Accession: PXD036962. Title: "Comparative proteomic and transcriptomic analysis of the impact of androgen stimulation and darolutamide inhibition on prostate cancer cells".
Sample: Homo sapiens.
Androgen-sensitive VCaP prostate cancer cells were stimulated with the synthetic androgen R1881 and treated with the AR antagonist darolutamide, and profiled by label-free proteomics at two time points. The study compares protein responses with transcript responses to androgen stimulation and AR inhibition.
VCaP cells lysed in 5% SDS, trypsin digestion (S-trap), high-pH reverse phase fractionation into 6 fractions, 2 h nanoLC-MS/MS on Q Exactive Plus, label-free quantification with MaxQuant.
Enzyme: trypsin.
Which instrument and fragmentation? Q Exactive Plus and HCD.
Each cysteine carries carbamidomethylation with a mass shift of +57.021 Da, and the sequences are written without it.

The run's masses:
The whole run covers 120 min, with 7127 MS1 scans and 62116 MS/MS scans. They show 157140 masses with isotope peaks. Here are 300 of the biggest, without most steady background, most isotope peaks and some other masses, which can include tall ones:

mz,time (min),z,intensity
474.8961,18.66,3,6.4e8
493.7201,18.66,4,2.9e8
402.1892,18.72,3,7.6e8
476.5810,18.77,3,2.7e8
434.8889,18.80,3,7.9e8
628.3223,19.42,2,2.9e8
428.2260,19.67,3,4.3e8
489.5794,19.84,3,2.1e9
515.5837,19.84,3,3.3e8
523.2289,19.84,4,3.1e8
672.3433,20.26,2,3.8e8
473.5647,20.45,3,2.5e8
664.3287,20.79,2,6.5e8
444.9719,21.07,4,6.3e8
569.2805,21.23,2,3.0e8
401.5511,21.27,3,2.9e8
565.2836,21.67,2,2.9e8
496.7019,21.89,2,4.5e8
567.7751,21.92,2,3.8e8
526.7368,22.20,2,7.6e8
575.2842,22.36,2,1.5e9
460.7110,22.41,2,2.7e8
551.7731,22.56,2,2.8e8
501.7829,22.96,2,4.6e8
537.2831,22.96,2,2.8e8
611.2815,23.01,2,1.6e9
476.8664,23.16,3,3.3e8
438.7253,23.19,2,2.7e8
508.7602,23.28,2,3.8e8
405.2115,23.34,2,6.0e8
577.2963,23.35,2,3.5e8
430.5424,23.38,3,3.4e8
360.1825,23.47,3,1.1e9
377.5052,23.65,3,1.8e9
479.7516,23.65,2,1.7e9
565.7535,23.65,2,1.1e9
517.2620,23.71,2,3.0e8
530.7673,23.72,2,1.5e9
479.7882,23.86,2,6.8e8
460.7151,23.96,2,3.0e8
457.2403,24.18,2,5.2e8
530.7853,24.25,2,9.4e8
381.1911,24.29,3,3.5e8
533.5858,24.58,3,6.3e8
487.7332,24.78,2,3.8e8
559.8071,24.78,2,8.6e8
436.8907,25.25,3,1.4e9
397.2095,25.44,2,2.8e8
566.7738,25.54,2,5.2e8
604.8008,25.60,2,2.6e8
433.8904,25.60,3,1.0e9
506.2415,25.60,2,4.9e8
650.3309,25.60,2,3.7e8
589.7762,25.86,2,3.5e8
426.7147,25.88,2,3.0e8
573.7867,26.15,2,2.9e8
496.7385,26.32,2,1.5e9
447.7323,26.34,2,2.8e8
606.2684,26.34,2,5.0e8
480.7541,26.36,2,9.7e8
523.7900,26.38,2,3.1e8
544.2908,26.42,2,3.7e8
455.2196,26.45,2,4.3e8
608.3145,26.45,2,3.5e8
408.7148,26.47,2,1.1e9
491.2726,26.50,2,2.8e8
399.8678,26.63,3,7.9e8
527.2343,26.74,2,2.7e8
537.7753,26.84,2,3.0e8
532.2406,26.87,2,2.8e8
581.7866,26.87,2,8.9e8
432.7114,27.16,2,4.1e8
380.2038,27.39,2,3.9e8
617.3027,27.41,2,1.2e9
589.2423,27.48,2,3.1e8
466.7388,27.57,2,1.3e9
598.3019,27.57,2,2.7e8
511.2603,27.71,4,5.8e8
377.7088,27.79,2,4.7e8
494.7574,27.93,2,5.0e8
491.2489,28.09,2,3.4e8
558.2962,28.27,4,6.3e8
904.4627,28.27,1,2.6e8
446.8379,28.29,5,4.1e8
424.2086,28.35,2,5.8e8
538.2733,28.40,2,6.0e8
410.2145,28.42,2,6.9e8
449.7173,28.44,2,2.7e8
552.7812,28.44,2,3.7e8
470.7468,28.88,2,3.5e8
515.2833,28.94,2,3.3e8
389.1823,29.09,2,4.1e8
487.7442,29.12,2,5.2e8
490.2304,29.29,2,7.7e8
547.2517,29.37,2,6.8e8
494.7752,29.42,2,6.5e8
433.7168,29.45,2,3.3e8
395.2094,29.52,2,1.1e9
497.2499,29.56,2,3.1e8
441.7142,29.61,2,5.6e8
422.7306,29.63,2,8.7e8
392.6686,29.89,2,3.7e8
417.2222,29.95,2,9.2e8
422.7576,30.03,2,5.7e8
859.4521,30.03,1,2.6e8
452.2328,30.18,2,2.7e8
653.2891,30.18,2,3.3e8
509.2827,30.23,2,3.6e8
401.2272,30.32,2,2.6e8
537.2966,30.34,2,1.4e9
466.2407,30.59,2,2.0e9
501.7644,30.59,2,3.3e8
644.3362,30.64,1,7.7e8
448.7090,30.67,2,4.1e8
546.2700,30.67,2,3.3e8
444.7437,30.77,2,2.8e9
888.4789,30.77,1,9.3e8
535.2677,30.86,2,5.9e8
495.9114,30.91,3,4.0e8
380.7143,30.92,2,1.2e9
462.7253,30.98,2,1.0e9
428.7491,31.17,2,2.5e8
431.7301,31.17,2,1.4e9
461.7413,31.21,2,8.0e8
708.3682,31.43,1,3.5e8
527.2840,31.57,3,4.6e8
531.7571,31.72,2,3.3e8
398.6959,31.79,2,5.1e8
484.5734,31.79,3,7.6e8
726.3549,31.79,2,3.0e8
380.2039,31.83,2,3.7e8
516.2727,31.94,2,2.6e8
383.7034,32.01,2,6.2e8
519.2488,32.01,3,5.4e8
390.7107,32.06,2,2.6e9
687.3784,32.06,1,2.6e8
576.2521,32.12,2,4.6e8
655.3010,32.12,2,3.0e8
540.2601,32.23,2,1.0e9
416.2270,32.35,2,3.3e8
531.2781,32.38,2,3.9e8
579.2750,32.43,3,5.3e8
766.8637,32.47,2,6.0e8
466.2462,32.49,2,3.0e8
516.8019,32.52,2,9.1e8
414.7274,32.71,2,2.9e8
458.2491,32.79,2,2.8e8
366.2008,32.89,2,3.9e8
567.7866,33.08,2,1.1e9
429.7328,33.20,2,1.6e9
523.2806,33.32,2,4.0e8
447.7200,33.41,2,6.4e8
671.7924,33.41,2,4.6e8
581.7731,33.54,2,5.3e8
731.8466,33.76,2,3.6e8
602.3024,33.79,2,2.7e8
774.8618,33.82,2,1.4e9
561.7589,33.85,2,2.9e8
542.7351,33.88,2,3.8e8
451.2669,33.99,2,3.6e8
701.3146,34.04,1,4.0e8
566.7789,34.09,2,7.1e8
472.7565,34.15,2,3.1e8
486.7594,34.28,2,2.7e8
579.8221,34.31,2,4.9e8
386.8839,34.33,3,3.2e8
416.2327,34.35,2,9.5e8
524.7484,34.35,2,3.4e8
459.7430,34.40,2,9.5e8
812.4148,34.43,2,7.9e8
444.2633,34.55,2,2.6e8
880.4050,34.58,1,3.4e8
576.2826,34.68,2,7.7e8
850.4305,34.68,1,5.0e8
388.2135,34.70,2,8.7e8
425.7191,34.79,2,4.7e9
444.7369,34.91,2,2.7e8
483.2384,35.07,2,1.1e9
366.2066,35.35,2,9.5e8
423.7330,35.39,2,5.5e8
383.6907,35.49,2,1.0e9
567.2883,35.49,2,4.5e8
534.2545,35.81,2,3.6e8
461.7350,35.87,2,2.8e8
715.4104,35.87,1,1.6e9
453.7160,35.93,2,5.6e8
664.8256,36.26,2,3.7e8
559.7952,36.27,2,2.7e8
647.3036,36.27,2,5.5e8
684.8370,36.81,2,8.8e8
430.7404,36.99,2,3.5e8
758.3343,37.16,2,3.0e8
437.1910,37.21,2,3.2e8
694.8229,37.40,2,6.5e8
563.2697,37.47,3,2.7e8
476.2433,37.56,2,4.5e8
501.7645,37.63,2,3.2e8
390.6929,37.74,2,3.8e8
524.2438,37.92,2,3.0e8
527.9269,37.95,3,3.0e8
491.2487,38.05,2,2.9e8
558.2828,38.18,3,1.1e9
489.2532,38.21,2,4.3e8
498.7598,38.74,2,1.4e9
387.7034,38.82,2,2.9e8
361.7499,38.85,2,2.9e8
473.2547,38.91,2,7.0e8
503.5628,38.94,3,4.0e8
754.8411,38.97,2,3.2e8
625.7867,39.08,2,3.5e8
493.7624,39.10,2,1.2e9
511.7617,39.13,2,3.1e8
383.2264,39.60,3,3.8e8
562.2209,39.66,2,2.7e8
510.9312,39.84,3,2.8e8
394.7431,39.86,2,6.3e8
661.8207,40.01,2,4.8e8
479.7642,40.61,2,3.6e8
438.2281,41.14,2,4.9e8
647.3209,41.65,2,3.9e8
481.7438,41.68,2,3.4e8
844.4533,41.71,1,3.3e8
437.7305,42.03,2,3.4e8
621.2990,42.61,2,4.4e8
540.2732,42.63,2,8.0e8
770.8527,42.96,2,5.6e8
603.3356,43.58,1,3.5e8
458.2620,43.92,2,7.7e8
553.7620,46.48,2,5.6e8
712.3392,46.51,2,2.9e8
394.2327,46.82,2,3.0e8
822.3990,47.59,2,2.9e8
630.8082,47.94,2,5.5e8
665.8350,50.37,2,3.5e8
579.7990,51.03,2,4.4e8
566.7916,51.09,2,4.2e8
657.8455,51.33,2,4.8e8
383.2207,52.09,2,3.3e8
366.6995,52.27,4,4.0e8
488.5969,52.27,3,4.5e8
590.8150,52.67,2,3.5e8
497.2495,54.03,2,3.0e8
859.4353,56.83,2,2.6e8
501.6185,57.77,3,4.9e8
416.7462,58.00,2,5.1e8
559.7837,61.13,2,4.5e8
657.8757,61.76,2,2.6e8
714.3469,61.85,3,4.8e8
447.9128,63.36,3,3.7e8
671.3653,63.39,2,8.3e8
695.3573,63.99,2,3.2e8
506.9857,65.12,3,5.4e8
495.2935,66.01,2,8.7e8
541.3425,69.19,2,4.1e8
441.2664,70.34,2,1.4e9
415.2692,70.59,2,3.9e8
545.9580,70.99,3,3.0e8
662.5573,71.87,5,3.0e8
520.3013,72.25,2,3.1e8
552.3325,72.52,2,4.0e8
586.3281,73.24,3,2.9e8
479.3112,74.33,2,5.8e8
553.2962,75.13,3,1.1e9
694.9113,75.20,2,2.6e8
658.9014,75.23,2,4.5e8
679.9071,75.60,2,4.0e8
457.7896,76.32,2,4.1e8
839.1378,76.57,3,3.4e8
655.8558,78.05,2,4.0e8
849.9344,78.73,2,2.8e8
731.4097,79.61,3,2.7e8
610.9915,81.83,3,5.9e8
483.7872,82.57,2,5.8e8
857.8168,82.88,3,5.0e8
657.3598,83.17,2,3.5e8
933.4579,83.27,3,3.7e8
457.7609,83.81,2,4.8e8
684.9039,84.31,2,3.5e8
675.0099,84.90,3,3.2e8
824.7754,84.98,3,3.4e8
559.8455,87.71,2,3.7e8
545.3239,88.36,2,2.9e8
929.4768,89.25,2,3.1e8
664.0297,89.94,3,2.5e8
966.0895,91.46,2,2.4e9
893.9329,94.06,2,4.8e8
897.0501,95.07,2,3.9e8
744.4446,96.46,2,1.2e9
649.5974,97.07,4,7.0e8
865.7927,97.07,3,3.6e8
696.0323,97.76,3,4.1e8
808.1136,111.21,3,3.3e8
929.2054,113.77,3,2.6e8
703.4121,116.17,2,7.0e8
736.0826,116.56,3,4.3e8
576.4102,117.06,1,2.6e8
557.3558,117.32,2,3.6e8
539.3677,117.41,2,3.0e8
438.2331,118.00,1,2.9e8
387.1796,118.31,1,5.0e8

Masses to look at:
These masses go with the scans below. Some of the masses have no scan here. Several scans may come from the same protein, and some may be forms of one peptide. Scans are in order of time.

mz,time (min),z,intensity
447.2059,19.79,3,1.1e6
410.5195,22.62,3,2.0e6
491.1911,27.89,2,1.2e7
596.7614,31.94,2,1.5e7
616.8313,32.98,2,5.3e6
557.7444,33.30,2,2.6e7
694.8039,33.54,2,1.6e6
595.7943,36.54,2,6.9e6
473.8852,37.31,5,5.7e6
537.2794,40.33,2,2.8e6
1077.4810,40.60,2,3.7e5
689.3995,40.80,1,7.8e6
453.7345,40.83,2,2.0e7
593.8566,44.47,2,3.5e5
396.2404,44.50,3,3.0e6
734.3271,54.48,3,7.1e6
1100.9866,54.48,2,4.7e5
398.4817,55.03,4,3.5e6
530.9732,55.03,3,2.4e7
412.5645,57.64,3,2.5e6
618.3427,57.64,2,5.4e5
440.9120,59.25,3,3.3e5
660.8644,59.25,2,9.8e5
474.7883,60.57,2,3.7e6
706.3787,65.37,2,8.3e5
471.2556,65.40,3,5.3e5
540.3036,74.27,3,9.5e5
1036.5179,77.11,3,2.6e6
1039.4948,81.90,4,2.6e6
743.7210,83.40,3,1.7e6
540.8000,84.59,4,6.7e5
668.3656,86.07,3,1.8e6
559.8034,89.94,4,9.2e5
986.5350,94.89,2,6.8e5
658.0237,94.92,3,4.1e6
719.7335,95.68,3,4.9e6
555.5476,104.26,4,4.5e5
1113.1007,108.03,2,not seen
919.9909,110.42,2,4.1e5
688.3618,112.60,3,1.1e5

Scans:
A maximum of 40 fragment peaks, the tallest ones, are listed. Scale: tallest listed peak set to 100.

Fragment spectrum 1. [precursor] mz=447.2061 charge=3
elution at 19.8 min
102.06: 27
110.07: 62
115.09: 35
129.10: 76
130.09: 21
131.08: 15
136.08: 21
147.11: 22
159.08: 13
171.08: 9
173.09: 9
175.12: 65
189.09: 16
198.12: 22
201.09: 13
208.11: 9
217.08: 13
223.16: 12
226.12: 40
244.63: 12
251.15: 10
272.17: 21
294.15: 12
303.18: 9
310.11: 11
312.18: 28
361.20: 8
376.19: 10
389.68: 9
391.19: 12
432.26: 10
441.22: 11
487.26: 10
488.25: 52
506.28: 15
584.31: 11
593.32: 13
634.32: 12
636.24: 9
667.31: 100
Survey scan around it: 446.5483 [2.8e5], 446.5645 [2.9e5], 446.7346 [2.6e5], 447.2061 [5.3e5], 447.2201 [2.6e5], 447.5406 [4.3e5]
Proposed peptide: ASESDAEIKDM(+15.99)K (confidence 0.90)
Assignments: 129.10 [y1-H2O], 102.06 [immonium E], 147.11 [y1], 130.09 [y1-NH3], 131.08 [a2], 159.08 [b2], 294.15 [y2]

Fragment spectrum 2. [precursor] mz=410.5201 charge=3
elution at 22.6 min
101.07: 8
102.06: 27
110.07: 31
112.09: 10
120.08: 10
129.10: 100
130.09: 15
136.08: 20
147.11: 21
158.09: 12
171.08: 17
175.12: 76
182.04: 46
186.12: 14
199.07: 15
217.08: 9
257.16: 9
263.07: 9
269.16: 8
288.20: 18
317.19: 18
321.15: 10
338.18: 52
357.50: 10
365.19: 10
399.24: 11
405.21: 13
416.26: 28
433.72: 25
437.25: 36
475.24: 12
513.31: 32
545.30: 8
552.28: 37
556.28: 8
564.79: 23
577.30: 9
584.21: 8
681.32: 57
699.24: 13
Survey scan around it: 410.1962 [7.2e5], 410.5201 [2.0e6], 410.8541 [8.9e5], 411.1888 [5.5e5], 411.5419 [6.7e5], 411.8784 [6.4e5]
Proposed peptide: DM(+15.99)TGKEDVYR (confidence 0.99)
Assignments: 175.12 [y1], 681.32 [y5], 338.18 [y2], 552.28 [y4], 437.25 [y3], 102.06 [immonium E], 433.72 [y7++], 136.08 [immonium Y], 199.07 [b2-CH4SO], 405.21 [y6++], 475.24 [y8-H2O++], 158.09 [y1-NH3], 112.09 [immonium R-NH3], 321.15 [y2-NH3], 263.07 [b2]

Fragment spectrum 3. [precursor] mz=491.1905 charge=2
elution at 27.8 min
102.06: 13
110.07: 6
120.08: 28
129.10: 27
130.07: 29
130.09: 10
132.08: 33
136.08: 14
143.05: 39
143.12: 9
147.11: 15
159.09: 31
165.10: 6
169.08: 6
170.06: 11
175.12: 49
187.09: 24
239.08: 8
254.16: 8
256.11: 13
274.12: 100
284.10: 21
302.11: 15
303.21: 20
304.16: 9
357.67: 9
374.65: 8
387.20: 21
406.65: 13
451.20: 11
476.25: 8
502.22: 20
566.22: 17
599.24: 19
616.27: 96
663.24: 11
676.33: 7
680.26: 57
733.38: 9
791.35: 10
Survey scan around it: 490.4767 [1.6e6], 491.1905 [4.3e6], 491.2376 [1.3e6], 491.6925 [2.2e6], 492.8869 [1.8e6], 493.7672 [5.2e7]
Proposed peptide: DWNDM(+15.99)ER (confidence 0.99)
Assignments: 274.12 [a2], 616.27 [y5-CH4SO], 680.26 [y5], 175.12 [y1], 159.09 [immonium W], 387.20 [y3-CH4SO], 284.10 [b2-H2O], 502.22 [y4-CH4SO], 566.22 [y4], 302.11 [b2], 102.06 [immonium E], 451.20 [y3], 663.24 [y5-NH3], 304.16 [y2]

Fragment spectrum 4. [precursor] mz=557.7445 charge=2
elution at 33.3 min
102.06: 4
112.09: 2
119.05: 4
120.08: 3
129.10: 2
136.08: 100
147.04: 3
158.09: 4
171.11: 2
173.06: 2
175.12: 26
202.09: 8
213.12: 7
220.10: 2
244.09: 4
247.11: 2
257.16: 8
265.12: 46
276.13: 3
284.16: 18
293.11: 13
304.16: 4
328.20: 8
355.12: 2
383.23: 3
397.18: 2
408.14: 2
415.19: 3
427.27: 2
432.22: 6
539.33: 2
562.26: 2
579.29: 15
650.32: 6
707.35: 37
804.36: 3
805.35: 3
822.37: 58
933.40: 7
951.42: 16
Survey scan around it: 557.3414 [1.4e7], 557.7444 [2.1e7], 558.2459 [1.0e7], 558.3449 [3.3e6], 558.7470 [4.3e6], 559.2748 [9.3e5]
Proposed peptide: YEN(+0.98)GAFQER (confidence 0.99)
Assignments: 136.08 [immonium Y], 822.37 [y7], 265.12 [a2], 707.35 [y6], 175.12 [y1], 951.42 [y8], 579.29 [y4], 293.11 [b2], 933.40 [y8-H2O], 650.32 [y5], 432.22 [y3], 158.09 [y1-NH3], 244.09 [int N(+0.98)GA], 102.06 [immonium E], 304.16 [y2], 120.08 [immonium F], 805.35 [y7-NH3], 804.36 [y7-H2O], 415.19 [y3-NH3], 276.13 [int FQ], 408.14 [b3], 562.26 [y4-NH3], 173.06 [int N(+0.98)G], 112.09 [immonium R-NH3]

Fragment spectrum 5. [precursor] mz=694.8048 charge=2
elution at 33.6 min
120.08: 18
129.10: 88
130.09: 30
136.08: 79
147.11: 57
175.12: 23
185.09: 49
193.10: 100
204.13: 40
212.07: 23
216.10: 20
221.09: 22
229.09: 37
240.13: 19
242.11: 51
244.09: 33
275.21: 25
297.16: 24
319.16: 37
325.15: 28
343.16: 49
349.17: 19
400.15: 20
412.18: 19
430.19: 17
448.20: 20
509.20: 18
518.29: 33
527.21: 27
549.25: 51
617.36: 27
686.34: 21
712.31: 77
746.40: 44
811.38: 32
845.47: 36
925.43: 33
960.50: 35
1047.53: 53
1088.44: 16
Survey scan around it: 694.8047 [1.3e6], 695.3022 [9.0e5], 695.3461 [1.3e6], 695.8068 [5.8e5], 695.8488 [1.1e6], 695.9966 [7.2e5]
Proposed peptide: GYNENVYTEDGK (confidence 0.99)
Assignments: 193.10 [a2], 129.10 [y1-H2O], 136.08 [immonium Y], 712.31 [y6], 147.11 [y1], 549.25 [y5], 343.16 [int ENV], 204.13 [y2], 319.16 [y3], 244.09 [int NE], 925.43 [y8], 811.38 [y7], 130.09 [y1-NH3], 325.15 [int ENV-H2O], 221.09 [b2], 448.20 [y4], 216.10 [int NE-CO], 430.19 [y4-H2O]

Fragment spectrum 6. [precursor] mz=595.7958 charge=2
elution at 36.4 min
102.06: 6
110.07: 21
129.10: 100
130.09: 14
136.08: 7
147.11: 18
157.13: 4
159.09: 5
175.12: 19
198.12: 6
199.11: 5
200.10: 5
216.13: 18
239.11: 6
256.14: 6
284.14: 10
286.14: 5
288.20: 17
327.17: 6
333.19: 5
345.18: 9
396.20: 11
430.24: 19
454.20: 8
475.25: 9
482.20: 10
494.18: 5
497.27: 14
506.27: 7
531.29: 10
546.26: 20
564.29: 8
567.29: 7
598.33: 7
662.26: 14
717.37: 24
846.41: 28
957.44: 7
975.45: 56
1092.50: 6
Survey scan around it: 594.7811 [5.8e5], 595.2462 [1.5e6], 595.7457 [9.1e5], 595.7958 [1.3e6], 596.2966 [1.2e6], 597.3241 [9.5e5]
Proposed peptide: SKEEWNEIR (confidence 0.99)
Assignments: 975.45 [y7], 846.41 [y6], 717.37 [y5], 175.12 [y1], 216.13 [b2], 288.20 [y2], 531.29 [y4], 345.18 [b3], 957.44 [y7-H2O], 327.17 [b3-H2O], 198.12 [b2-H2O], 102.06 [immonium E], 199.11 [b2-NH3], 159.09 [immonium W]

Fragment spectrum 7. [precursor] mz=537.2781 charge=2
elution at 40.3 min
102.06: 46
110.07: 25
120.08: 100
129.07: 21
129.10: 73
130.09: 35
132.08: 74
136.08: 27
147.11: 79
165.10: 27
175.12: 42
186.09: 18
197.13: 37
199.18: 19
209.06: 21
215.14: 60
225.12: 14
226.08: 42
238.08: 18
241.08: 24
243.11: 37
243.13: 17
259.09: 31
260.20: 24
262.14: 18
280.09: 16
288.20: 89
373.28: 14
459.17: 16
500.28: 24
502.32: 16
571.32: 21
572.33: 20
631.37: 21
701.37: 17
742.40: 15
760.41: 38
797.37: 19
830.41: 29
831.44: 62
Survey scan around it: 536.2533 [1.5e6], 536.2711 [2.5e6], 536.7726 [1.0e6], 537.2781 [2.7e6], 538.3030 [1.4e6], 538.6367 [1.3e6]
Proposed peptide: NQAEEELIK (confidence 0.99)
Assignments: 147.11 [y1], 129.10 [y1-H2O], 831.44 [y7], 102.06 [immonium E], 226.08 [b2-NH3], 760.41 [y6], 243.11 [b2], 130.09 [y1-NH3], 260.20 [y2], 631.37 [y5], 502.32 [y4], 459.17 [int AEEE], 742.40 [y6-H2O], 373.28 [y3]

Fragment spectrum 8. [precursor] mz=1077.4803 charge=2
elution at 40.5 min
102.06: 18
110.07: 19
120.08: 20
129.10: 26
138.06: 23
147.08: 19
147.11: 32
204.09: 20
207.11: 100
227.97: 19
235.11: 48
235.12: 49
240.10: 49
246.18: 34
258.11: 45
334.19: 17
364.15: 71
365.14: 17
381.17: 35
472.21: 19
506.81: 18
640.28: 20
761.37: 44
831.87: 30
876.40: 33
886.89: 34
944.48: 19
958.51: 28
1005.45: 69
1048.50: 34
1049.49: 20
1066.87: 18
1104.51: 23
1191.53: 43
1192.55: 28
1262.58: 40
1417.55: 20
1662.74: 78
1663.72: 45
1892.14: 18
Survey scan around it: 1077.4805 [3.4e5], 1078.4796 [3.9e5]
Proposed peptide: SFEQPSSEASVEDSNQADVK (confidence 0.99)
Assignments: 207.11 [a2], 1662.74 [y16], 364.15 [b3], 1005.45 [y9], 240.10 [int EQ-H2O], 235.11 [b2], 258.11 [int EQ], 761.37 [y7], 1191.53 [y11], 1262.58 [y12], 886.89 [y17-H2O++], 246.18 [y2], 876.40 [y8], 147.11 [y1], 831.87 [y16++], 129.10 [y1-H2O], 1104.51 [y10], 120.08 [immonium F], 102.06 [immonium E]

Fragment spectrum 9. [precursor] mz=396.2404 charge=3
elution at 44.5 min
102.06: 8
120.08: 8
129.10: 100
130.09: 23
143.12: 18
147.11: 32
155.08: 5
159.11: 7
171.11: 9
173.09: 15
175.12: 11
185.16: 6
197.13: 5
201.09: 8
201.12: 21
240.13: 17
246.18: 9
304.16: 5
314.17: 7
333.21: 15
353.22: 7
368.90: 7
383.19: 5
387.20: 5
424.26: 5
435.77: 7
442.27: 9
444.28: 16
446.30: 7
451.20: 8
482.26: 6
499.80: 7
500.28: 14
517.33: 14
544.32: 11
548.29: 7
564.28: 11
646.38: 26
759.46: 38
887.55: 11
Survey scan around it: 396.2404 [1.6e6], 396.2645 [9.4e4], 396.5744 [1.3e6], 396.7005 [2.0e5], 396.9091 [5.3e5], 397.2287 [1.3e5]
Proposed peptide: VAEKLEALSVK (confidence 0.99)
Assignments: 129.10 [y1-H2O], 759.46 [y7], 147.11 [y1], 646.38 [y6], 130.09 [y1-NH3], 201.12 [int LS], 143.12 [a2], 444.28 [y8++], 173.09 [int AE-CO], 333.21 [y3], 517.33 [y5], 887.55 [y8], 544.32 [y10++], 171.11 [b2], 246.18 [y2], 442.27 [int AEKL], 201.09 [int AE], 102.06 [immonium E], 314.17 [int LEA], 499.80 [y9-H2O++], 446.30 [y4], 435.77 [y8-NH3++]

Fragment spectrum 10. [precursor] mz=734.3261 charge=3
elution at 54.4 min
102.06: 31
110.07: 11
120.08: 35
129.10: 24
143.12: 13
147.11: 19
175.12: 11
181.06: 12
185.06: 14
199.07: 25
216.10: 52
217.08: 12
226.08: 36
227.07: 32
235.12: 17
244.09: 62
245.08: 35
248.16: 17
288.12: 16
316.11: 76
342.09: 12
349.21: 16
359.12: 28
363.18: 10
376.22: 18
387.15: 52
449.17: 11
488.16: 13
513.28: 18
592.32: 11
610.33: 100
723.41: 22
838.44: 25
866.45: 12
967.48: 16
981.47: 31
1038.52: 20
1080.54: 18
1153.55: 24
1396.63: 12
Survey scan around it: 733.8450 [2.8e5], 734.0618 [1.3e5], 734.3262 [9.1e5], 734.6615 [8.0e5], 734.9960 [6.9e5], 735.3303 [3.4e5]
Proposed peptide: NEDEFGLNEDAEDLPHQTK (confidence 0.99)
Assignments: 610.33 [y5], 316.11 [int EDA], 244.09 [b2], 216.10 [a2], 226.08 [b2-H2O], 245.08 [int ED], 120.08 [immonium F], 227.07 [b2-NH3], 102.06 [immonium E], 359.12 [b3], 838.44 [y7], 1153.55 [y10], 129.10 [y1-H2O], 723.41 [y6], 1038.52 [y9], 147.11 [y1], 376.22 [y3], 513.28 [y4], 235.12 [int PH], 248.16 [y2], 967.48 [y8], 488.16 [b4], 217.08 [int ED-CO], 1396.63 [y12], 342.09 [b3-NH3], 592.32 [y5-H2O], 449.17 [int DEFG], 110.07 [immonium H], 363.18 [int PHQ]

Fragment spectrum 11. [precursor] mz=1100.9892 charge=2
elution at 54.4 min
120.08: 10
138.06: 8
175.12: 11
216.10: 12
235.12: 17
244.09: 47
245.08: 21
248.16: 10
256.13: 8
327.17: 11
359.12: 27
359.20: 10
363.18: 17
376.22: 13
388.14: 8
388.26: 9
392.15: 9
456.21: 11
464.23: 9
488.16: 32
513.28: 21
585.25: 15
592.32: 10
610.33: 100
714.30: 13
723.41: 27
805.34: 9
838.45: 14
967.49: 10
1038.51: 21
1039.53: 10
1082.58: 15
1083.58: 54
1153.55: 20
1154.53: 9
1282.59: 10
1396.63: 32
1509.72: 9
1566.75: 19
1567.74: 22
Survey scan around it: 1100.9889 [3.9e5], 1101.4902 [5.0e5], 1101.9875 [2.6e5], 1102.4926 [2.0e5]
The same neutral mass as scan 10, in a different charge state and at about the same time. Recurring here: scan 10's y4, y5, y6, y7, y8, y9, y10 and y12.
Proposed peptide: NEDEFGLNEDAEDLPHQTK (confidence 0.99)
Assignments: 610.33 [y5], 244.09 [b2], 488.16 [b4], 1396.63 [y12], 723.41 [y6], 359.12 [b3], 1567.74 [y14 isotope], 245.08 [int ED], 513.28 [y4], 1038.51 [y9], 1153.55 [y10], 1566.75 [y14], 363.18 [int PHQ], 235.12 [int PH], 838.45 [y7], 376.22 [y3], 216.10 [a2], 359.20 [y3-NH3], 120.08 [immonium F], 967.49 [y8], 248.16 [y2], 592.32 [y5-H2O], 1282.59 [y11], 1509.72 [y13], 805.34 [b7], 464.23 [int PHQT], 392.15 [int DEF]

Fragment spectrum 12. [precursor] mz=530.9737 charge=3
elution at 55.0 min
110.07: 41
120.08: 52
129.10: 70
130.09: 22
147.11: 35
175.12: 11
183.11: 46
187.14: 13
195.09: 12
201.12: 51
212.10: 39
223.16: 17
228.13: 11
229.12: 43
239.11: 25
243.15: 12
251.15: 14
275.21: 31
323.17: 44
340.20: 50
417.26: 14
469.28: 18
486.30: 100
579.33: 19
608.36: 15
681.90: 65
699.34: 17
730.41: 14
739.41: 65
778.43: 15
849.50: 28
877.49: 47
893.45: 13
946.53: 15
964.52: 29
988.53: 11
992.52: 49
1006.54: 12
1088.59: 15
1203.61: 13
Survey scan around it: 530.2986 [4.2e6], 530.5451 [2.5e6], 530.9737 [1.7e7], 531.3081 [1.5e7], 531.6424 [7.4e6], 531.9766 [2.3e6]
Proposed peptide: LDFLRPYTVPNKK (confidence 0.99)
Assignments: 486.30 [y4], 129.10 [y1-H2O], 739.41 [y12++], 681.90 [y11++], 120.08 [immonium F], 201.12 [a2], 340.20 [int PNK], 229.12 [b2], 212.10 [int PN], 147.11 [y1], 275.21 [y2], 130.09 [y1-NH3], 469.28 [y4-NH3], 946.53 [y8], 608.36 [y10++], 417.26 [int FLR], 1006.54 [b8], 243.15 [int NK], 988.53 [b8-H2O]

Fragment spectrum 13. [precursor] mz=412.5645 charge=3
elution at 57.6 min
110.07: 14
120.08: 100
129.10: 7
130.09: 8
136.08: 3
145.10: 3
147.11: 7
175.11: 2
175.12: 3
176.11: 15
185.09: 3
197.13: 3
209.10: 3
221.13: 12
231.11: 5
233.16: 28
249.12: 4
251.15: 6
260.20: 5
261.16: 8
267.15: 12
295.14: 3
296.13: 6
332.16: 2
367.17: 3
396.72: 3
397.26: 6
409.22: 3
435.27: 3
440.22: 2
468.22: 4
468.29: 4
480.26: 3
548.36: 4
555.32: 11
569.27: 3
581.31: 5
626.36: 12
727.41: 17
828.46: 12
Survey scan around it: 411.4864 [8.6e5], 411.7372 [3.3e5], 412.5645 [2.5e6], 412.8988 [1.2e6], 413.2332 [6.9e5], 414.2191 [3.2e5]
Proposed peptide: LFFTTASAHLK (confidence 0.99)
Assignments: 120.08 [immonium F], 233.16 [a2], 727.41 [y7], 110.07 [immonium H], 221.13 [int FT-CO], 828.46 [y8], 267.15 [int FF-CO], 626.36 [y6], 555.32 [y5], 261.16 [b2], 130.09 [y1-NH3], 147.11 [y1], 129.10 [y1-H2O], 296.13 [int SAH], 397.26 [y3], 251.15 [int HL], 231.11 [int FT-H2O], 260.20 [y2], 249.12 [int FT], 468.29 [y4], 295.14 [int FF], 367.17 [int ASAH], 409.22 [int SAHL], 209.10 [int AH]

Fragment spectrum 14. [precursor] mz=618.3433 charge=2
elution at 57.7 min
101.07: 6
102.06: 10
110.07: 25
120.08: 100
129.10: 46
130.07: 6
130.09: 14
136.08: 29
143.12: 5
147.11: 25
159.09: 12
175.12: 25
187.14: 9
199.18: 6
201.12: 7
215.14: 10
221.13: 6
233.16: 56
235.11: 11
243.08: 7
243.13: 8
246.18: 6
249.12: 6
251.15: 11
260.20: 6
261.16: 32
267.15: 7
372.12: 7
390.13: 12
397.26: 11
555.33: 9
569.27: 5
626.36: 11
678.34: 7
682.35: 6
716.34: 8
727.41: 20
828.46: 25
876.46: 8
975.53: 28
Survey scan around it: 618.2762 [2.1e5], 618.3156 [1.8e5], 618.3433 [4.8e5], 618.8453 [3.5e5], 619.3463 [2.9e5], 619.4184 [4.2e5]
Same neutral mass as scan 13, in a different charge state and at about the same time. Recurring here: that scan's b2, y1, y2, y3, y5, y6, y7 and y8.
Proposed peptide: LFFTTASAHLK (confidence 0.99)
Assignments: 120.08 [immonium F], 233.16 [a2], 129.10 [y1-H2O], 261.16 [b2], 975.53 [y9], 828.46 [y8], 110.07 [immonium H], 147.11 [y1], 727.41 [y7], 130.09 [y1-NH3], 626.36 [y6], 251.15 [int HL], 397.26 [y3], 555.33 [y5], 221.13 [int FT-CO], 249.12 [int FT], 260.20 [y2]

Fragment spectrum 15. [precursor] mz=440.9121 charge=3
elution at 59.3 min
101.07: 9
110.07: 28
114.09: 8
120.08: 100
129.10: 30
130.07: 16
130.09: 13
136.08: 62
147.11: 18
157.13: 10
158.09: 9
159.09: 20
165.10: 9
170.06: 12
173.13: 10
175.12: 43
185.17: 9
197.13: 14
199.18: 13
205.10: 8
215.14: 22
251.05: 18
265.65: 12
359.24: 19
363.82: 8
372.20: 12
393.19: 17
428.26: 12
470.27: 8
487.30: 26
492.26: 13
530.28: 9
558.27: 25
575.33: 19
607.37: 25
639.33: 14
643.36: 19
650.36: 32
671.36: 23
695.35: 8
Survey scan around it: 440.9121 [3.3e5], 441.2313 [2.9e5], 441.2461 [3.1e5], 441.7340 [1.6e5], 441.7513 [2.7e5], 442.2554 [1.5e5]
Proposed peptide: RNTWLYQALR (confidence 0.99)
Assignments: 136.08 [immonium Y], 175.12 [y1], 650.36 [y5], 487.30 [y4], 558.27 [b4], 671.36 [b5], 159.09 [immonium W], 359.24 [y3], 643.36 [a5], 372.20 [b3], 158.09 [y1-NH3], 530.28 [a4], 101.07 [immonium Q], 470.27 [y4-NH3]

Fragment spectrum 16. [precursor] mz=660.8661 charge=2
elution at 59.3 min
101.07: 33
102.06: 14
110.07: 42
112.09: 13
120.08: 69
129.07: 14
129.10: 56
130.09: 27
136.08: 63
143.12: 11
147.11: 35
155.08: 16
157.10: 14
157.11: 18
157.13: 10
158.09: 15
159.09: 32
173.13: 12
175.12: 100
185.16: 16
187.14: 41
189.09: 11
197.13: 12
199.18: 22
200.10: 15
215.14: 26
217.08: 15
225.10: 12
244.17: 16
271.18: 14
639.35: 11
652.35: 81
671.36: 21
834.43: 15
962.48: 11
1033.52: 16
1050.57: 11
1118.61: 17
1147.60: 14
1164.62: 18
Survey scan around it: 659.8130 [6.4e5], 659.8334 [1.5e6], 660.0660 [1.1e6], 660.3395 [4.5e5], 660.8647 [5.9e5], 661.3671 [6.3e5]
Proposed peptide: RNTWLYQALR (confidence 0.99)
Assignments: 175.12 [y1], 652.35 [precursor-NH3++], 136.08 [immonium Y], 101.07 [immonium Q], 159.09 [immonium W], 671.36 [b5], 157.11 [y1-H2O], 1164.62 [y9], 1033.52 [b8], 200.10 [int QA], 158.09 [y1-NH3], 834.43 [b6], 1147.60 [y9-NH3], 271.18 [y2-NH3], 112.09 [immonium R-NH3], 1050.57 [y8], 962.48 [b7]

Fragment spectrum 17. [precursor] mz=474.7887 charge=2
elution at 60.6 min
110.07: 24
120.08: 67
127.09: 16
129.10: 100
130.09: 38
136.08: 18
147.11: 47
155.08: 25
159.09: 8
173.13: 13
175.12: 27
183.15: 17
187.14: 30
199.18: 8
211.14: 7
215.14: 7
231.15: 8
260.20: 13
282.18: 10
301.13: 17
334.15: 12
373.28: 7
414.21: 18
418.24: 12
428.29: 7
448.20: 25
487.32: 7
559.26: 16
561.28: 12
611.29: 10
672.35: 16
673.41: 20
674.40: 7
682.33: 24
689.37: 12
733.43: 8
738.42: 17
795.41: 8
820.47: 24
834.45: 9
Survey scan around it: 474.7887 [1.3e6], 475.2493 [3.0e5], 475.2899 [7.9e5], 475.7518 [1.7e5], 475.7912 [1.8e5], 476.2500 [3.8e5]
Proposed peptide: KFWNLIK (confidence 0.99)
Assignments: 129.10 [y1-H2O], 120.08 [immonium F], 147.11 [y1], 130.09 [y1-NH3], 448.20 [int FWN], 820.47 [y6], 673.41 [y5], 414.21 [int WNL], 672.35 [b5-NH3], 559.26 [b4-NH3], 260.20 [y2], 689.37 [b5], 561.28 [int FWNL], 159.09 [immonium W], 487.32 [y4], 373.28 [y3]

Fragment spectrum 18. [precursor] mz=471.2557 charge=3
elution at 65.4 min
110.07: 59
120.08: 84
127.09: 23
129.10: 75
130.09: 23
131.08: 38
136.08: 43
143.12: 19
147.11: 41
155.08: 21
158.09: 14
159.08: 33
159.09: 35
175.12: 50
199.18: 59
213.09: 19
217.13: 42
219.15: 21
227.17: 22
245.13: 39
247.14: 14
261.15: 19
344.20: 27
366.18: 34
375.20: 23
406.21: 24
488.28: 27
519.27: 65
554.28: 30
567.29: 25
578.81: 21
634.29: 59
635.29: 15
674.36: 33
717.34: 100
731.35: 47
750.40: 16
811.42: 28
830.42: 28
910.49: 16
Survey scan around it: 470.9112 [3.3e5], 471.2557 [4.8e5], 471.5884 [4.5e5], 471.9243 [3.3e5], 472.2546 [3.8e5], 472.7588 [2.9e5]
Proposed peptide: TGPFVVHWLNNK (confidence 0.99)
Assignments: 120.08 [immonium F], 129.10 [y1-H2O], 110.07 [immonium H], 147.11 [y1], 131.08 [y2++], 159.09 [immonium W], 674.36 [y5], 159.08 [b2], 811.42 [y6], 344.20 [int PFV], 488.28 [y4], 406.21 [y6++], 130.09 [y1-NH3], 375.20 [y3], 578.81 [y9++], 261.15 [y2], 910.49 [y7]

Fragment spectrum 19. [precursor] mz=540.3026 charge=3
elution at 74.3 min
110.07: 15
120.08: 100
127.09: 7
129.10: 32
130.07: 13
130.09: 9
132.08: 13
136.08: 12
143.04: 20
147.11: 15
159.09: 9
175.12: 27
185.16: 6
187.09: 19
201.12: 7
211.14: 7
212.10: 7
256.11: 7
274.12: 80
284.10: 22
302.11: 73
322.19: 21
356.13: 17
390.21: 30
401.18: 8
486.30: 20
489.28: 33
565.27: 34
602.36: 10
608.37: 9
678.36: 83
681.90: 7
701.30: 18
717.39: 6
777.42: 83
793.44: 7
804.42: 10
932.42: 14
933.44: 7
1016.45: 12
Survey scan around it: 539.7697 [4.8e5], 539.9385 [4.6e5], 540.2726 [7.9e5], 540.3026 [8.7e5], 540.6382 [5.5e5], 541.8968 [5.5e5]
Proposed peptide: (+27.99)-LDFLRPYTVPNKK (confidence 0.35)
Assignments: 120.08 [immonium F], 129.10 [y1-H2O], 486.30 [y4], 147.11 [y1], 136.08 [immonium Y], 608.37 [y10++], 130.09 [y1-NH3], 681.90 [y11++]

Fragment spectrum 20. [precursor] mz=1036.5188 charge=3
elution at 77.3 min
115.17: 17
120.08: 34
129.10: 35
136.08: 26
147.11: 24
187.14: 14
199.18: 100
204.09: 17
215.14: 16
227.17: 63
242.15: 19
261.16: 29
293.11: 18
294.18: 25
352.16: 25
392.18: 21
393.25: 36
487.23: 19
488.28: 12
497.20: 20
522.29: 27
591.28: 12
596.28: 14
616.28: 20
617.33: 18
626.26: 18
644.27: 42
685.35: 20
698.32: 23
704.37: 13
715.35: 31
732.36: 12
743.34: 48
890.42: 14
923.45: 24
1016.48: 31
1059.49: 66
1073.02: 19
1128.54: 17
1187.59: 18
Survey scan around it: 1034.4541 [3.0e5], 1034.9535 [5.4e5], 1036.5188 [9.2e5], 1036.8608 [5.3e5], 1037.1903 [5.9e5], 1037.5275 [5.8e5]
Proposed peptide: LLTGSSYLQLWSNTNLEKPTEDENLNK (confidence 0.90)
Assignments: 199.18 [a2], 1059.49 [y9], 227.17 [b2], 129.10 [y1-H2O], 1016.48 [y17++], 261.16 [y2], 136.08 [immonium Y], 147.11 [y1], 923.45 [y16++], 1073.02 [y18++], 242.15 [int LQ], 1187.59 [y10], 617.33 [y5], 1128.54 [y19-NH3++], 215.14 [int LT], 187.14 [int LT-CO], 704.37 [b7-H2O], 488.28 [y4], 732.36 [y6]

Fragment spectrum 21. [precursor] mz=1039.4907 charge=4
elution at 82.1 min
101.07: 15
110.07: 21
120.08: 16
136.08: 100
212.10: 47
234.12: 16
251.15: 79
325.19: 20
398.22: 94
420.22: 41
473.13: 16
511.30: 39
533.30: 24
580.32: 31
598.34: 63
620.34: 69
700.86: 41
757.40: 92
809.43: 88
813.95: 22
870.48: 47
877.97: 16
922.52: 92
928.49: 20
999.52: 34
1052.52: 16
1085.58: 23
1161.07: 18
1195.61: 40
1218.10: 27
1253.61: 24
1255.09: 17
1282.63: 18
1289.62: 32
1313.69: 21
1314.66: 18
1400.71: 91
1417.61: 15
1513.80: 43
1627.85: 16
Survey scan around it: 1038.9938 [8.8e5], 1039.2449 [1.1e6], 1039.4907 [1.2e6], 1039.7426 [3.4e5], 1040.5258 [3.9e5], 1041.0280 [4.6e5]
Proposed peptide: HFISPNIYCCGAGTAADTDM(+15.99)TTQLISSNLELHSLSTGR (confidence 0.90)
Assignments: 136.08 [immonium Y], 398.22 [b3], 757.40 [y7], 1400.71 [y13], 809.43 [b7], 251.15 [int LH], 620.34 [y6], 870.48 [y8], 212.10 [int PN], 1513.80 [y14], 420.22 [y4], 700.86 [y13++], 999.52 [y9], 1218.10 [y22++], 533.30 [y5], 1253.61 [y23++], 813.95 [y15++], 1313.69 [y12], 110.07 [immonium H], 325.19 [int PNI], 928.49 [y17++], 1052.52 [y19++], 234.12 [b4-H2O++], 120.08 [immonium F], 877.97 [y16++], 101.07 [immonium Q]

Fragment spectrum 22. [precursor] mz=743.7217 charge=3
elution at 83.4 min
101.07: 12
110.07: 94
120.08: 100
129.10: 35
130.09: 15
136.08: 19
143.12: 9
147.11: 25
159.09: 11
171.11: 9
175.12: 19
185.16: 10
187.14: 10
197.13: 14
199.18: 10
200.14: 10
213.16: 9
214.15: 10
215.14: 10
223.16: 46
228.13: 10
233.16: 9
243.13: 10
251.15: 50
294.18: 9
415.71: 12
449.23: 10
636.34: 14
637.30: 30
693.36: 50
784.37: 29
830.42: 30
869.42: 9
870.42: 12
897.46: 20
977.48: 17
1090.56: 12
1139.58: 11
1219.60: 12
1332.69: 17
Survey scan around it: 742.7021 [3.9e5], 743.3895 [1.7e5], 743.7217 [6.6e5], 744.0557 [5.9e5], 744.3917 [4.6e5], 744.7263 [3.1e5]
Proposed peptide: HLSGNQFILELFHGPTGSFK (confidence 0.99)
Assignments: 120.08 [immonium F], 110.07 [immonium H], 693.36 [y7], 251.15 [b2], 223.16 [a2], 129.10 [y1-H2O], 830.42 [y8], 637.30 [b6], 784.37 [b7], 147.11 [y1], 897.46 [b8], 977.48 [y9], 1332.69 [y12], 130.09 [y1-NH3], 636.34 [y6], 415.71 [y8++], 1090.56 [y10], 101.07 [immonium Q], 1219.60 [y11], 1139.58 [b10], 215.14 [int LE-CO], 243.13 [int LE], 449.23 [b8++], 294.18 [y2]

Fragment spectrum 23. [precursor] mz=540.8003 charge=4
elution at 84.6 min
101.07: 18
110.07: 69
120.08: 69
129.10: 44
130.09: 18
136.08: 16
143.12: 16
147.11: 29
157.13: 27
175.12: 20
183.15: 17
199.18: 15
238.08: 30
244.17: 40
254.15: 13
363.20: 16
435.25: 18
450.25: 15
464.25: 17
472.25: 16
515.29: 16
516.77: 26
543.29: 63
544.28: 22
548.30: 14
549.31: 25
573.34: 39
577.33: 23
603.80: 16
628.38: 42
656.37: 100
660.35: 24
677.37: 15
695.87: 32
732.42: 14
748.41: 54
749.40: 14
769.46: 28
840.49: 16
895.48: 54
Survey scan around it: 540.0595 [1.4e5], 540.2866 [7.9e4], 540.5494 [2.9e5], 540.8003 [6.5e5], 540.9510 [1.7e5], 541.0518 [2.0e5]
Proposed peptide: RLDSALLALSSHFAQVQFR via the M+1 peak (confidence 0.99)
Assignments: 656.37 [b6], 110.07 [immonium H], 120.08 [immonium F], 543.29 [b5], 895.48 [y7], 748.41 [y6], 628.38 [a6], 695.87 [y12++], 769.46 [b7], 516.77 [y8++], 549.31 [y4], 660.35 [y11++], 175.12 [y1], 101.07 [immonium Q], 464.25 [y12+++], 515.29 [a5], 603.80 [y10++], 472.25 [b4], 840.49 [b8], 677.37 [y5], 450.25 [y3]

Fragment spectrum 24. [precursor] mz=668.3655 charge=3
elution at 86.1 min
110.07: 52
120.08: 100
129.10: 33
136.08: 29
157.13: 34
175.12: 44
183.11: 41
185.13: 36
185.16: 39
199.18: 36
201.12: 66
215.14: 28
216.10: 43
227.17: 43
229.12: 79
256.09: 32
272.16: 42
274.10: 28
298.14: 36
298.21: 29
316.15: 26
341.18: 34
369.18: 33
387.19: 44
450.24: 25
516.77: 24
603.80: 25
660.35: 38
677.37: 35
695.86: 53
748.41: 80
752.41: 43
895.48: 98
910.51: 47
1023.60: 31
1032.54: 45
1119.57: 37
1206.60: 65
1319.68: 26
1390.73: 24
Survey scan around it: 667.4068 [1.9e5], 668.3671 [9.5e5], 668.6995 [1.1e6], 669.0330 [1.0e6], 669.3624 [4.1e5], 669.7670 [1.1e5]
Proposed peptide: LDSALLALSSHFAQVQFR (confidence 0.99)
Assignments: 120.08 [immonium F], 895.48 [y7], 748.41 [y6], 229.12 [b2], 201.12 [a2], 1206.60 [y10], 695.86 [y12++], 110.07 [immonium H], 1032.54 [y8], 175.12 [y1], 387.19 [b4], 752.41 [y13++], 227.17 [int LL], 272.16 [int SAL], 660.35 [y11++], 1119.57 [y9], 298.14 [b3-H2O], 185.13 [int AL], 199.18 [int LL-CO], 677.37 [y5], 157.13 [int AL-CO], 369.18 [b4-H2O], 256.09 [int DSA-H2O], 298.21 [int ALL], 274.10 [int DSA], 1319.68 [y11], 316.15 [b3], 450.24 [y3], 603.80 [y10++], 1390.73 [y12], 516.77 [y8++]

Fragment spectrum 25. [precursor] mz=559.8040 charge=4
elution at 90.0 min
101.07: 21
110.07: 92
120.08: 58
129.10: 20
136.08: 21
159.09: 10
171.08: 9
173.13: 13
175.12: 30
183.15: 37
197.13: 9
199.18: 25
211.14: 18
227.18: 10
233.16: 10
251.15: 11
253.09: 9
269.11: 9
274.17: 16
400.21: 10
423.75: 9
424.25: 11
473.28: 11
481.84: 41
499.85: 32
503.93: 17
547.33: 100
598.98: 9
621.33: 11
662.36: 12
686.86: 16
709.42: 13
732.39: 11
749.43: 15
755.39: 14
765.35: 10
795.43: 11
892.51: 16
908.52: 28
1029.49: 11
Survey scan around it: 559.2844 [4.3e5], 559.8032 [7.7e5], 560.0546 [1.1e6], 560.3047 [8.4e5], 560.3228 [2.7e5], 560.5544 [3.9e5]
Proposed peptide: QSLLTAIHMVLTEHDPFKR (confidence 0.99)
Assignments: 547.33 [y4], 110.07 [immonium H], 120.08 [immonium F], 175.12 [y1], 199.18 [int LL-CO], 101.07 [a1], 503.93 [y12+++], 686.86 [y11++], 274.17 [y4++], 755.39 [y12++], 709.42 [b7-H2O], 662.36 [y5], 424.25 [b4-H2O], 621.33 [y10++], 251.15 [int IH], 400.21 [y6++], 227.18 [int LL], 253.09 [int HD], 423.75 [b8-H2O++], 269.11 [int HM], 598.98 [y15+++]

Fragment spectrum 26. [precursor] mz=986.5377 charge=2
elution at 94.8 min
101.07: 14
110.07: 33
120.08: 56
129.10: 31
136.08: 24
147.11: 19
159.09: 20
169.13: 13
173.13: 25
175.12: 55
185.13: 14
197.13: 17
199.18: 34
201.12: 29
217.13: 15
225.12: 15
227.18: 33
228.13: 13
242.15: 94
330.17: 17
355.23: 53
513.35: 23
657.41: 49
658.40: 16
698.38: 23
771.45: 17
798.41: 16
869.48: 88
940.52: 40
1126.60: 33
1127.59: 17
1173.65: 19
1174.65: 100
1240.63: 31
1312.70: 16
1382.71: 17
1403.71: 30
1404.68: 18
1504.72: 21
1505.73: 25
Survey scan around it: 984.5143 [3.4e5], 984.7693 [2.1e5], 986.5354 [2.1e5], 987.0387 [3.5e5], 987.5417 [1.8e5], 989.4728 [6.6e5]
Proposed peptide: LQLLTYNWAPDLGAALGR (confidence 0.99)
Assignments: 242.15 [b2], 869.48 [y9], 175.12 [y1], 355.23 [b3], 657.41 [y7], 940.52 [y10], 199.18 [int LL-CO], 227.18 [int LL], 1126.60 [y11], 1240.63 [y12], 1403.71 [y13], 136.08 [immonium Y], 159.09 [immonium W], 225.12 [b2-NH3], 185.13 [int AL], 101.07 [immonium Q]

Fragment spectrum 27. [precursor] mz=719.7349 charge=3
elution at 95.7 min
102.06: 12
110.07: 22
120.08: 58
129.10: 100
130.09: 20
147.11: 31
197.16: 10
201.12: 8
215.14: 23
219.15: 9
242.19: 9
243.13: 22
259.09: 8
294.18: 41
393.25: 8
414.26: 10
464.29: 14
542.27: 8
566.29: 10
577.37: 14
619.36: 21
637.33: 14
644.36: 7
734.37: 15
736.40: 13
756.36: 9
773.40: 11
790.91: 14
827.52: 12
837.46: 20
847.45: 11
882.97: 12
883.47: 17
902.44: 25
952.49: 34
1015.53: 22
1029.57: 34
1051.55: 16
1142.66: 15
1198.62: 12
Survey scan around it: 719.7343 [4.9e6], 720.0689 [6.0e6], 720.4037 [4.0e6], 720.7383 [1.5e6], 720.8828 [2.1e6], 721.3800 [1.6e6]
Proposed peptide: KLESSVEELISDHLLAVFK (confidence 0.99)
Assignments: 129.10 [y1-H2O], 120.08 [immonium F], 294.18 [y2], 1029.57 [y9], 147.11 [y1], 902.44 [b8], 215.14 [int LE-CO], 110.07 [immonium H], 243.13 [int LE], 1015.53 [b9], 130.09 [y1-NH3], 883.47 [b16++ isotope], 734.37 [b13++], 1142.66 [y10], 790.91 [b14++], 464.29 [y4], 577.37 [y5], 1198.62 [b11-NH3], 827.52 [y7], 882.97 [b16++], 102.06 [immonium E], 847.45 [b15++], 773.40 [b7], 414.26 [y7++], 242.19 [b2], 259.09 [int EE], 393.25 [y3], 201.12 [int IS], 644.36 [b6]

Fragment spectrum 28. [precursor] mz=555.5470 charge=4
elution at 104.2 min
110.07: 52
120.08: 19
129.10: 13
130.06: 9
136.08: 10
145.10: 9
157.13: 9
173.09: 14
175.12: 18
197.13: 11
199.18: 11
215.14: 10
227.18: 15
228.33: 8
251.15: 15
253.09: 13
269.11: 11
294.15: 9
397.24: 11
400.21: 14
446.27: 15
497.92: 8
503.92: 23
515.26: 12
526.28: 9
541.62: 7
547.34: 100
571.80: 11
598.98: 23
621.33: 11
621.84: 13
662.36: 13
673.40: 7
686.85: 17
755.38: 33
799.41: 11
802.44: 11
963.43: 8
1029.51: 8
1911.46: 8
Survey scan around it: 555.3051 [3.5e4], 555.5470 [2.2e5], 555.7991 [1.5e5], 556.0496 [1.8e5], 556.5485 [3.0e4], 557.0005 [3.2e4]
Against scan 25, the neutral mass is about 17.03 Da lighter. The peaks in common include scan 25's y4, y5, y6++, y10++, y11++, y12++, y12+++ and y15+++.
Proposed peptide: (-17.03)-QSLLTAIHMVLTEHDPFKR (confidence 0.99)
Assignments: 547.34 [y4], 110.07 [immonium H], 755.38 [y12++], 503.92 [y12+++], 598.98 [y15+++], 120.08 [immonium F], 175.12 [y1], 686.85 [y11++], 251.15 [int IH], 227.18 [int LL], 400.21 [y6++], 173.09 [int TA], 662.36 [y5], 621.84 [y10++ isotope], 515.26 [y8++], 571.80 [y9++], 799.41 [y6], 199.18 [int LL-CO], 621.33 [y10++], 269.11 [int HM], 197.13 [int LT-H2O], 215.14 [int LT], 145.10 [int TA-CO], 294.15 [b3-H2O], 526.28 [b5], 1029.51 [y8], 541.62 [y13+++]

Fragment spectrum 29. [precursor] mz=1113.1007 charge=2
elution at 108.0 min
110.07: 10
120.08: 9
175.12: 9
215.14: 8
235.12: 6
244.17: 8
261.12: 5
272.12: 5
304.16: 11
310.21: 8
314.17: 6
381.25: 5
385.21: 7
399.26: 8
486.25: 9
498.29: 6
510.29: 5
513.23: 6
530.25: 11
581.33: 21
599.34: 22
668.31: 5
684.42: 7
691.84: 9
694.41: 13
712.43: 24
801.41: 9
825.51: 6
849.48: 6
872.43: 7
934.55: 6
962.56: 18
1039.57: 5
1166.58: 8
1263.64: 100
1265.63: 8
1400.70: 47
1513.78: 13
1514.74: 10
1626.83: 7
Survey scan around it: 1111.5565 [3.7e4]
Proposed peptide: ITLAEALLHPFFAGLTPEER (confidence 0.99)
Assignments: 1263.64 [y11], 1400.70 [y12], 712.43 [b7], 599.34 [b6], 581.33 [b6-H2O], 962.56 [b9], 1513.78 [y13], 694.41 [b7-H2O], 304.16 [y2], 530.25 [y4], 110.07 [immonium H], 801.41 [y7], 175.12 [y1], 691.84 [y12-H2O++], 120.08 [immonium F], 310.21 [b3-H2O], 1166.58 [y10], 215.14 [b2], 399.26 [b4], 385.21 [int LAEA], 825.51 [b8], 513.23 [y4-NH3], 314.17 [int LAE], 235.12 [int HP], 272.12 [int AEA], 510.29 [b5-H2O], 381.25 [b4-H2O]

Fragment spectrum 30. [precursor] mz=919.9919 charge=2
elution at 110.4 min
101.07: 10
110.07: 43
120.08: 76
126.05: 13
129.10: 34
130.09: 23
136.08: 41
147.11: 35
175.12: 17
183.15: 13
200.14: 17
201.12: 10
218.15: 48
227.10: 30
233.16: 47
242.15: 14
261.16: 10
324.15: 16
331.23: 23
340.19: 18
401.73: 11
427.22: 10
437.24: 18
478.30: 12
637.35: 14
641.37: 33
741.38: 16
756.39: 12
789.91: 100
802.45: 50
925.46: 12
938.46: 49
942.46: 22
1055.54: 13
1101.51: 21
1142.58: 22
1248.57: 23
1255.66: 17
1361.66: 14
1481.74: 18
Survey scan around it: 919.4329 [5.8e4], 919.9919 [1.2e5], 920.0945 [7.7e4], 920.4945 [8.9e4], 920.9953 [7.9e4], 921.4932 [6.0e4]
Proposed peptide: FIPPELSIWDYFIAK (confidence 0.99)
Assignments: 789.91 [y13++], 120.08 [immonium F], 218.15 [y2], 233.16 [a2], 136.08 [immonium Y], 147.11 [y1], 129.10 [y1-H2O], 641.37 [y5], 227.10 [int PE], 331.23 [y3], 130.09 [y1-NH3], 942.46 [y7], 1142.58 [y9], 1481.74 [y12], 340.19 [int PEL], 437.24 [int IPPE], 1255.66 [y10], 200.14 [y2-H2O], 324.15 [int PPE], 741.38 [y12++], 637.35 [int PPELSI], 1361.66 [b11], 1055.54 [y8], 756.39 [y6], 925.46 [y7-NH3], 478.30 [y4], 201.12 [y2-NH3], 261.16 [b2], 427.22 [int PELS]

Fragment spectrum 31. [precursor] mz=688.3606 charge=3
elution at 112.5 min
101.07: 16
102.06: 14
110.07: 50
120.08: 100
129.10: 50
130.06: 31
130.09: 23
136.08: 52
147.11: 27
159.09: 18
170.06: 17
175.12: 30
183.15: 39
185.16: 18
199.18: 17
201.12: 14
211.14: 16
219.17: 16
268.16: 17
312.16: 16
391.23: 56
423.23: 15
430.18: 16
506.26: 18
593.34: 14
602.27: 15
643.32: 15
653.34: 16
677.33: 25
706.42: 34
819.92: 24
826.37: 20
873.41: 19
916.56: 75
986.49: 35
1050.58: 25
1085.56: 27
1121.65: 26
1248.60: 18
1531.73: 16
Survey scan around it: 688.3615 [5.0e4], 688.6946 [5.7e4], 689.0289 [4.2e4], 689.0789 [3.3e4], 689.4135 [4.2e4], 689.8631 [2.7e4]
Against scan 28, this peptide measures about 156.10 Da lighter. Shifted by that mass, divided by the ion's charge: scan 28's y4 to 391.23 (y3 here), y5 to 506.26 (y4 here), y6 to 643.32 (y5 here), y8 to 873.41 (y7 here), y12++ to 677.33 (y11++ here).
Proposed peptide: (-17.03)-QSLLTAIHMVLTEHDPFK (confidence 0.99)
Assignments: 120.08 [immonium F], 391.23 [y3], 110.07 [immonium H], 129.10 [y1-H2O], 986.49 [y8], 1085.56 [y9], 147.11 [y1], 677.33 [y11++], 819.92 [y14++], 130.09 [y1-NH3], 873.41 [y7], 506.26 [y4], 312.16 [b3], 101.07 [immonium Q], 643.32 [y5], 423.23 [int TAIH], 102.06 [immonium E]

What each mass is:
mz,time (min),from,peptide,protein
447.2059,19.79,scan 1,ASESDAEIKDM(+15.99)K,SPECC1
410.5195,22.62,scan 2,DM(+15.99)TGKEDVYR,COPG2
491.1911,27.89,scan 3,DWNDM(+15.99)ER,ACTR1A (or a close relative)
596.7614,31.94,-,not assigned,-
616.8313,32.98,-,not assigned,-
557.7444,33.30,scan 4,YEN(+0.98)GAFQER,DTYMK
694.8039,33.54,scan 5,GYNENVYTEDGK,MED27
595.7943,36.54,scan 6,SKEEWNEIR,PHACTR4
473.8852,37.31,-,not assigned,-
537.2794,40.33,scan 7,NQAEEELIK,BIN1
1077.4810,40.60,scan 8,SFEQPSSEASVEDSNQADVK,DMXL1
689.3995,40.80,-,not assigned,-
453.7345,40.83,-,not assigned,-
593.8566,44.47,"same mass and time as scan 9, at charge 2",VAEKLEALSVK,RANBP1
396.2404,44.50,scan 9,VAEKLEALSVK,RANBP1
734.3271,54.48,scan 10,NEDEFGLNEDAEDLPHQTK,DMXL1
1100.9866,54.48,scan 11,NEDEFGLNEDAEDLPHQTK,DMXL1
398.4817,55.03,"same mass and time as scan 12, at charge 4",LDFLRPYTVPNKK,PSMB7
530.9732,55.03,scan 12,LDFLRPYTVPNKK,PSMB7
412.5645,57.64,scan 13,LFFTTASAHLK,DMXL1
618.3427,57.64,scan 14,LFFTTASAHLK,DMXL1
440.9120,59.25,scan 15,RNTWLYQALR,CTBP2
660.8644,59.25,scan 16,RNTWLYQALR,CTBP2
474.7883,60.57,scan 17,KFWNLIK,AQR
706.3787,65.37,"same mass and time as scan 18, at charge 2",TGPFVVHWLNNK,DMXL1
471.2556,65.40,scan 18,TGPFVVHWLNNK,DMXL1
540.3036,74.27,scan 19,(+27.99)-LDFLRPYTVPNKK (only a guess),"PSMB7, if the peptide is right"
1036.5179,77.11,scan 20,LLTGSSYLQLWSNTNLEKPTEDENLNK,DMXL1
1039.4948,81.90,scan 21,HFISPNIYCCGAGTAADTDM(+15.99)TTQLISSNLELHSLSTGR,PSMB7
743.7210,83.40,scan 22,HLSGNQFILELFHGPTGSFK,THNSL1
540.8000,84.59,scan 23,RLDSALLALSSHFAQVQFR via the M+1 peak,RUNDC1
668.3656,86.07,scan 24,LDSALLALSSHFAQVQFR,RUNDC1
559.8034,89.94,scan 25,QSLLTAIHMVLTEHDPFKR,RUNDC1
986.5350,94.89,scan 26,LQLLTYNWAPDLGAALGR,SZT2
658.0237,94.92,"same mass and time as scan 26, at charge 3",LQLLTYNWAPDLGAALGR,SZT2
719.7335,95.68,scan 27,KLESSVEELISDHLLAVFK,PUS10
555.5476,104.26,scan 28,(-17.03)-QSLLTAIHMVLTEHDPFKR,RUNDC1
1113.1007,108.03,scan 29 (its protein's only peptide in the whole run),ITLAEALLHPFFAGLTPEER,CLK3 (rests on one peptide)
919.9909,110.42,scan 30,FIPPELSIWDYFIAK,DMXL1
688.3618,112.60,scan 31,(-17.03)-QSLLTAIHMVLTEHDPFK,RUNDC1

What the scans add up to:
- Scans 8, 10, 11, 13, 14, 18, 20 and 30: 6 peptides of DmX-like protein 1 (DMXL1, Q9Y485). These scans cover residues 125-151, 387-398, 416-435, 1857-1867, 2090-2108 and 2424-2438 of its 3027 residues.
- Scans 12 and 21: 2 peptides of Proteasome subunit beta type-7 (PSMB7, Q99436). These scans cover residues 78-115 and 226-238 of its 277 residues. Scan 19 may belong here too.
- Scans 23, 24, 25, 28 and 31: 4 peptides of RUN domain-containing protein 1 (RUNDC1, Q96C34). These scans cover residues 89-107 and 514-532 of its 613 residues.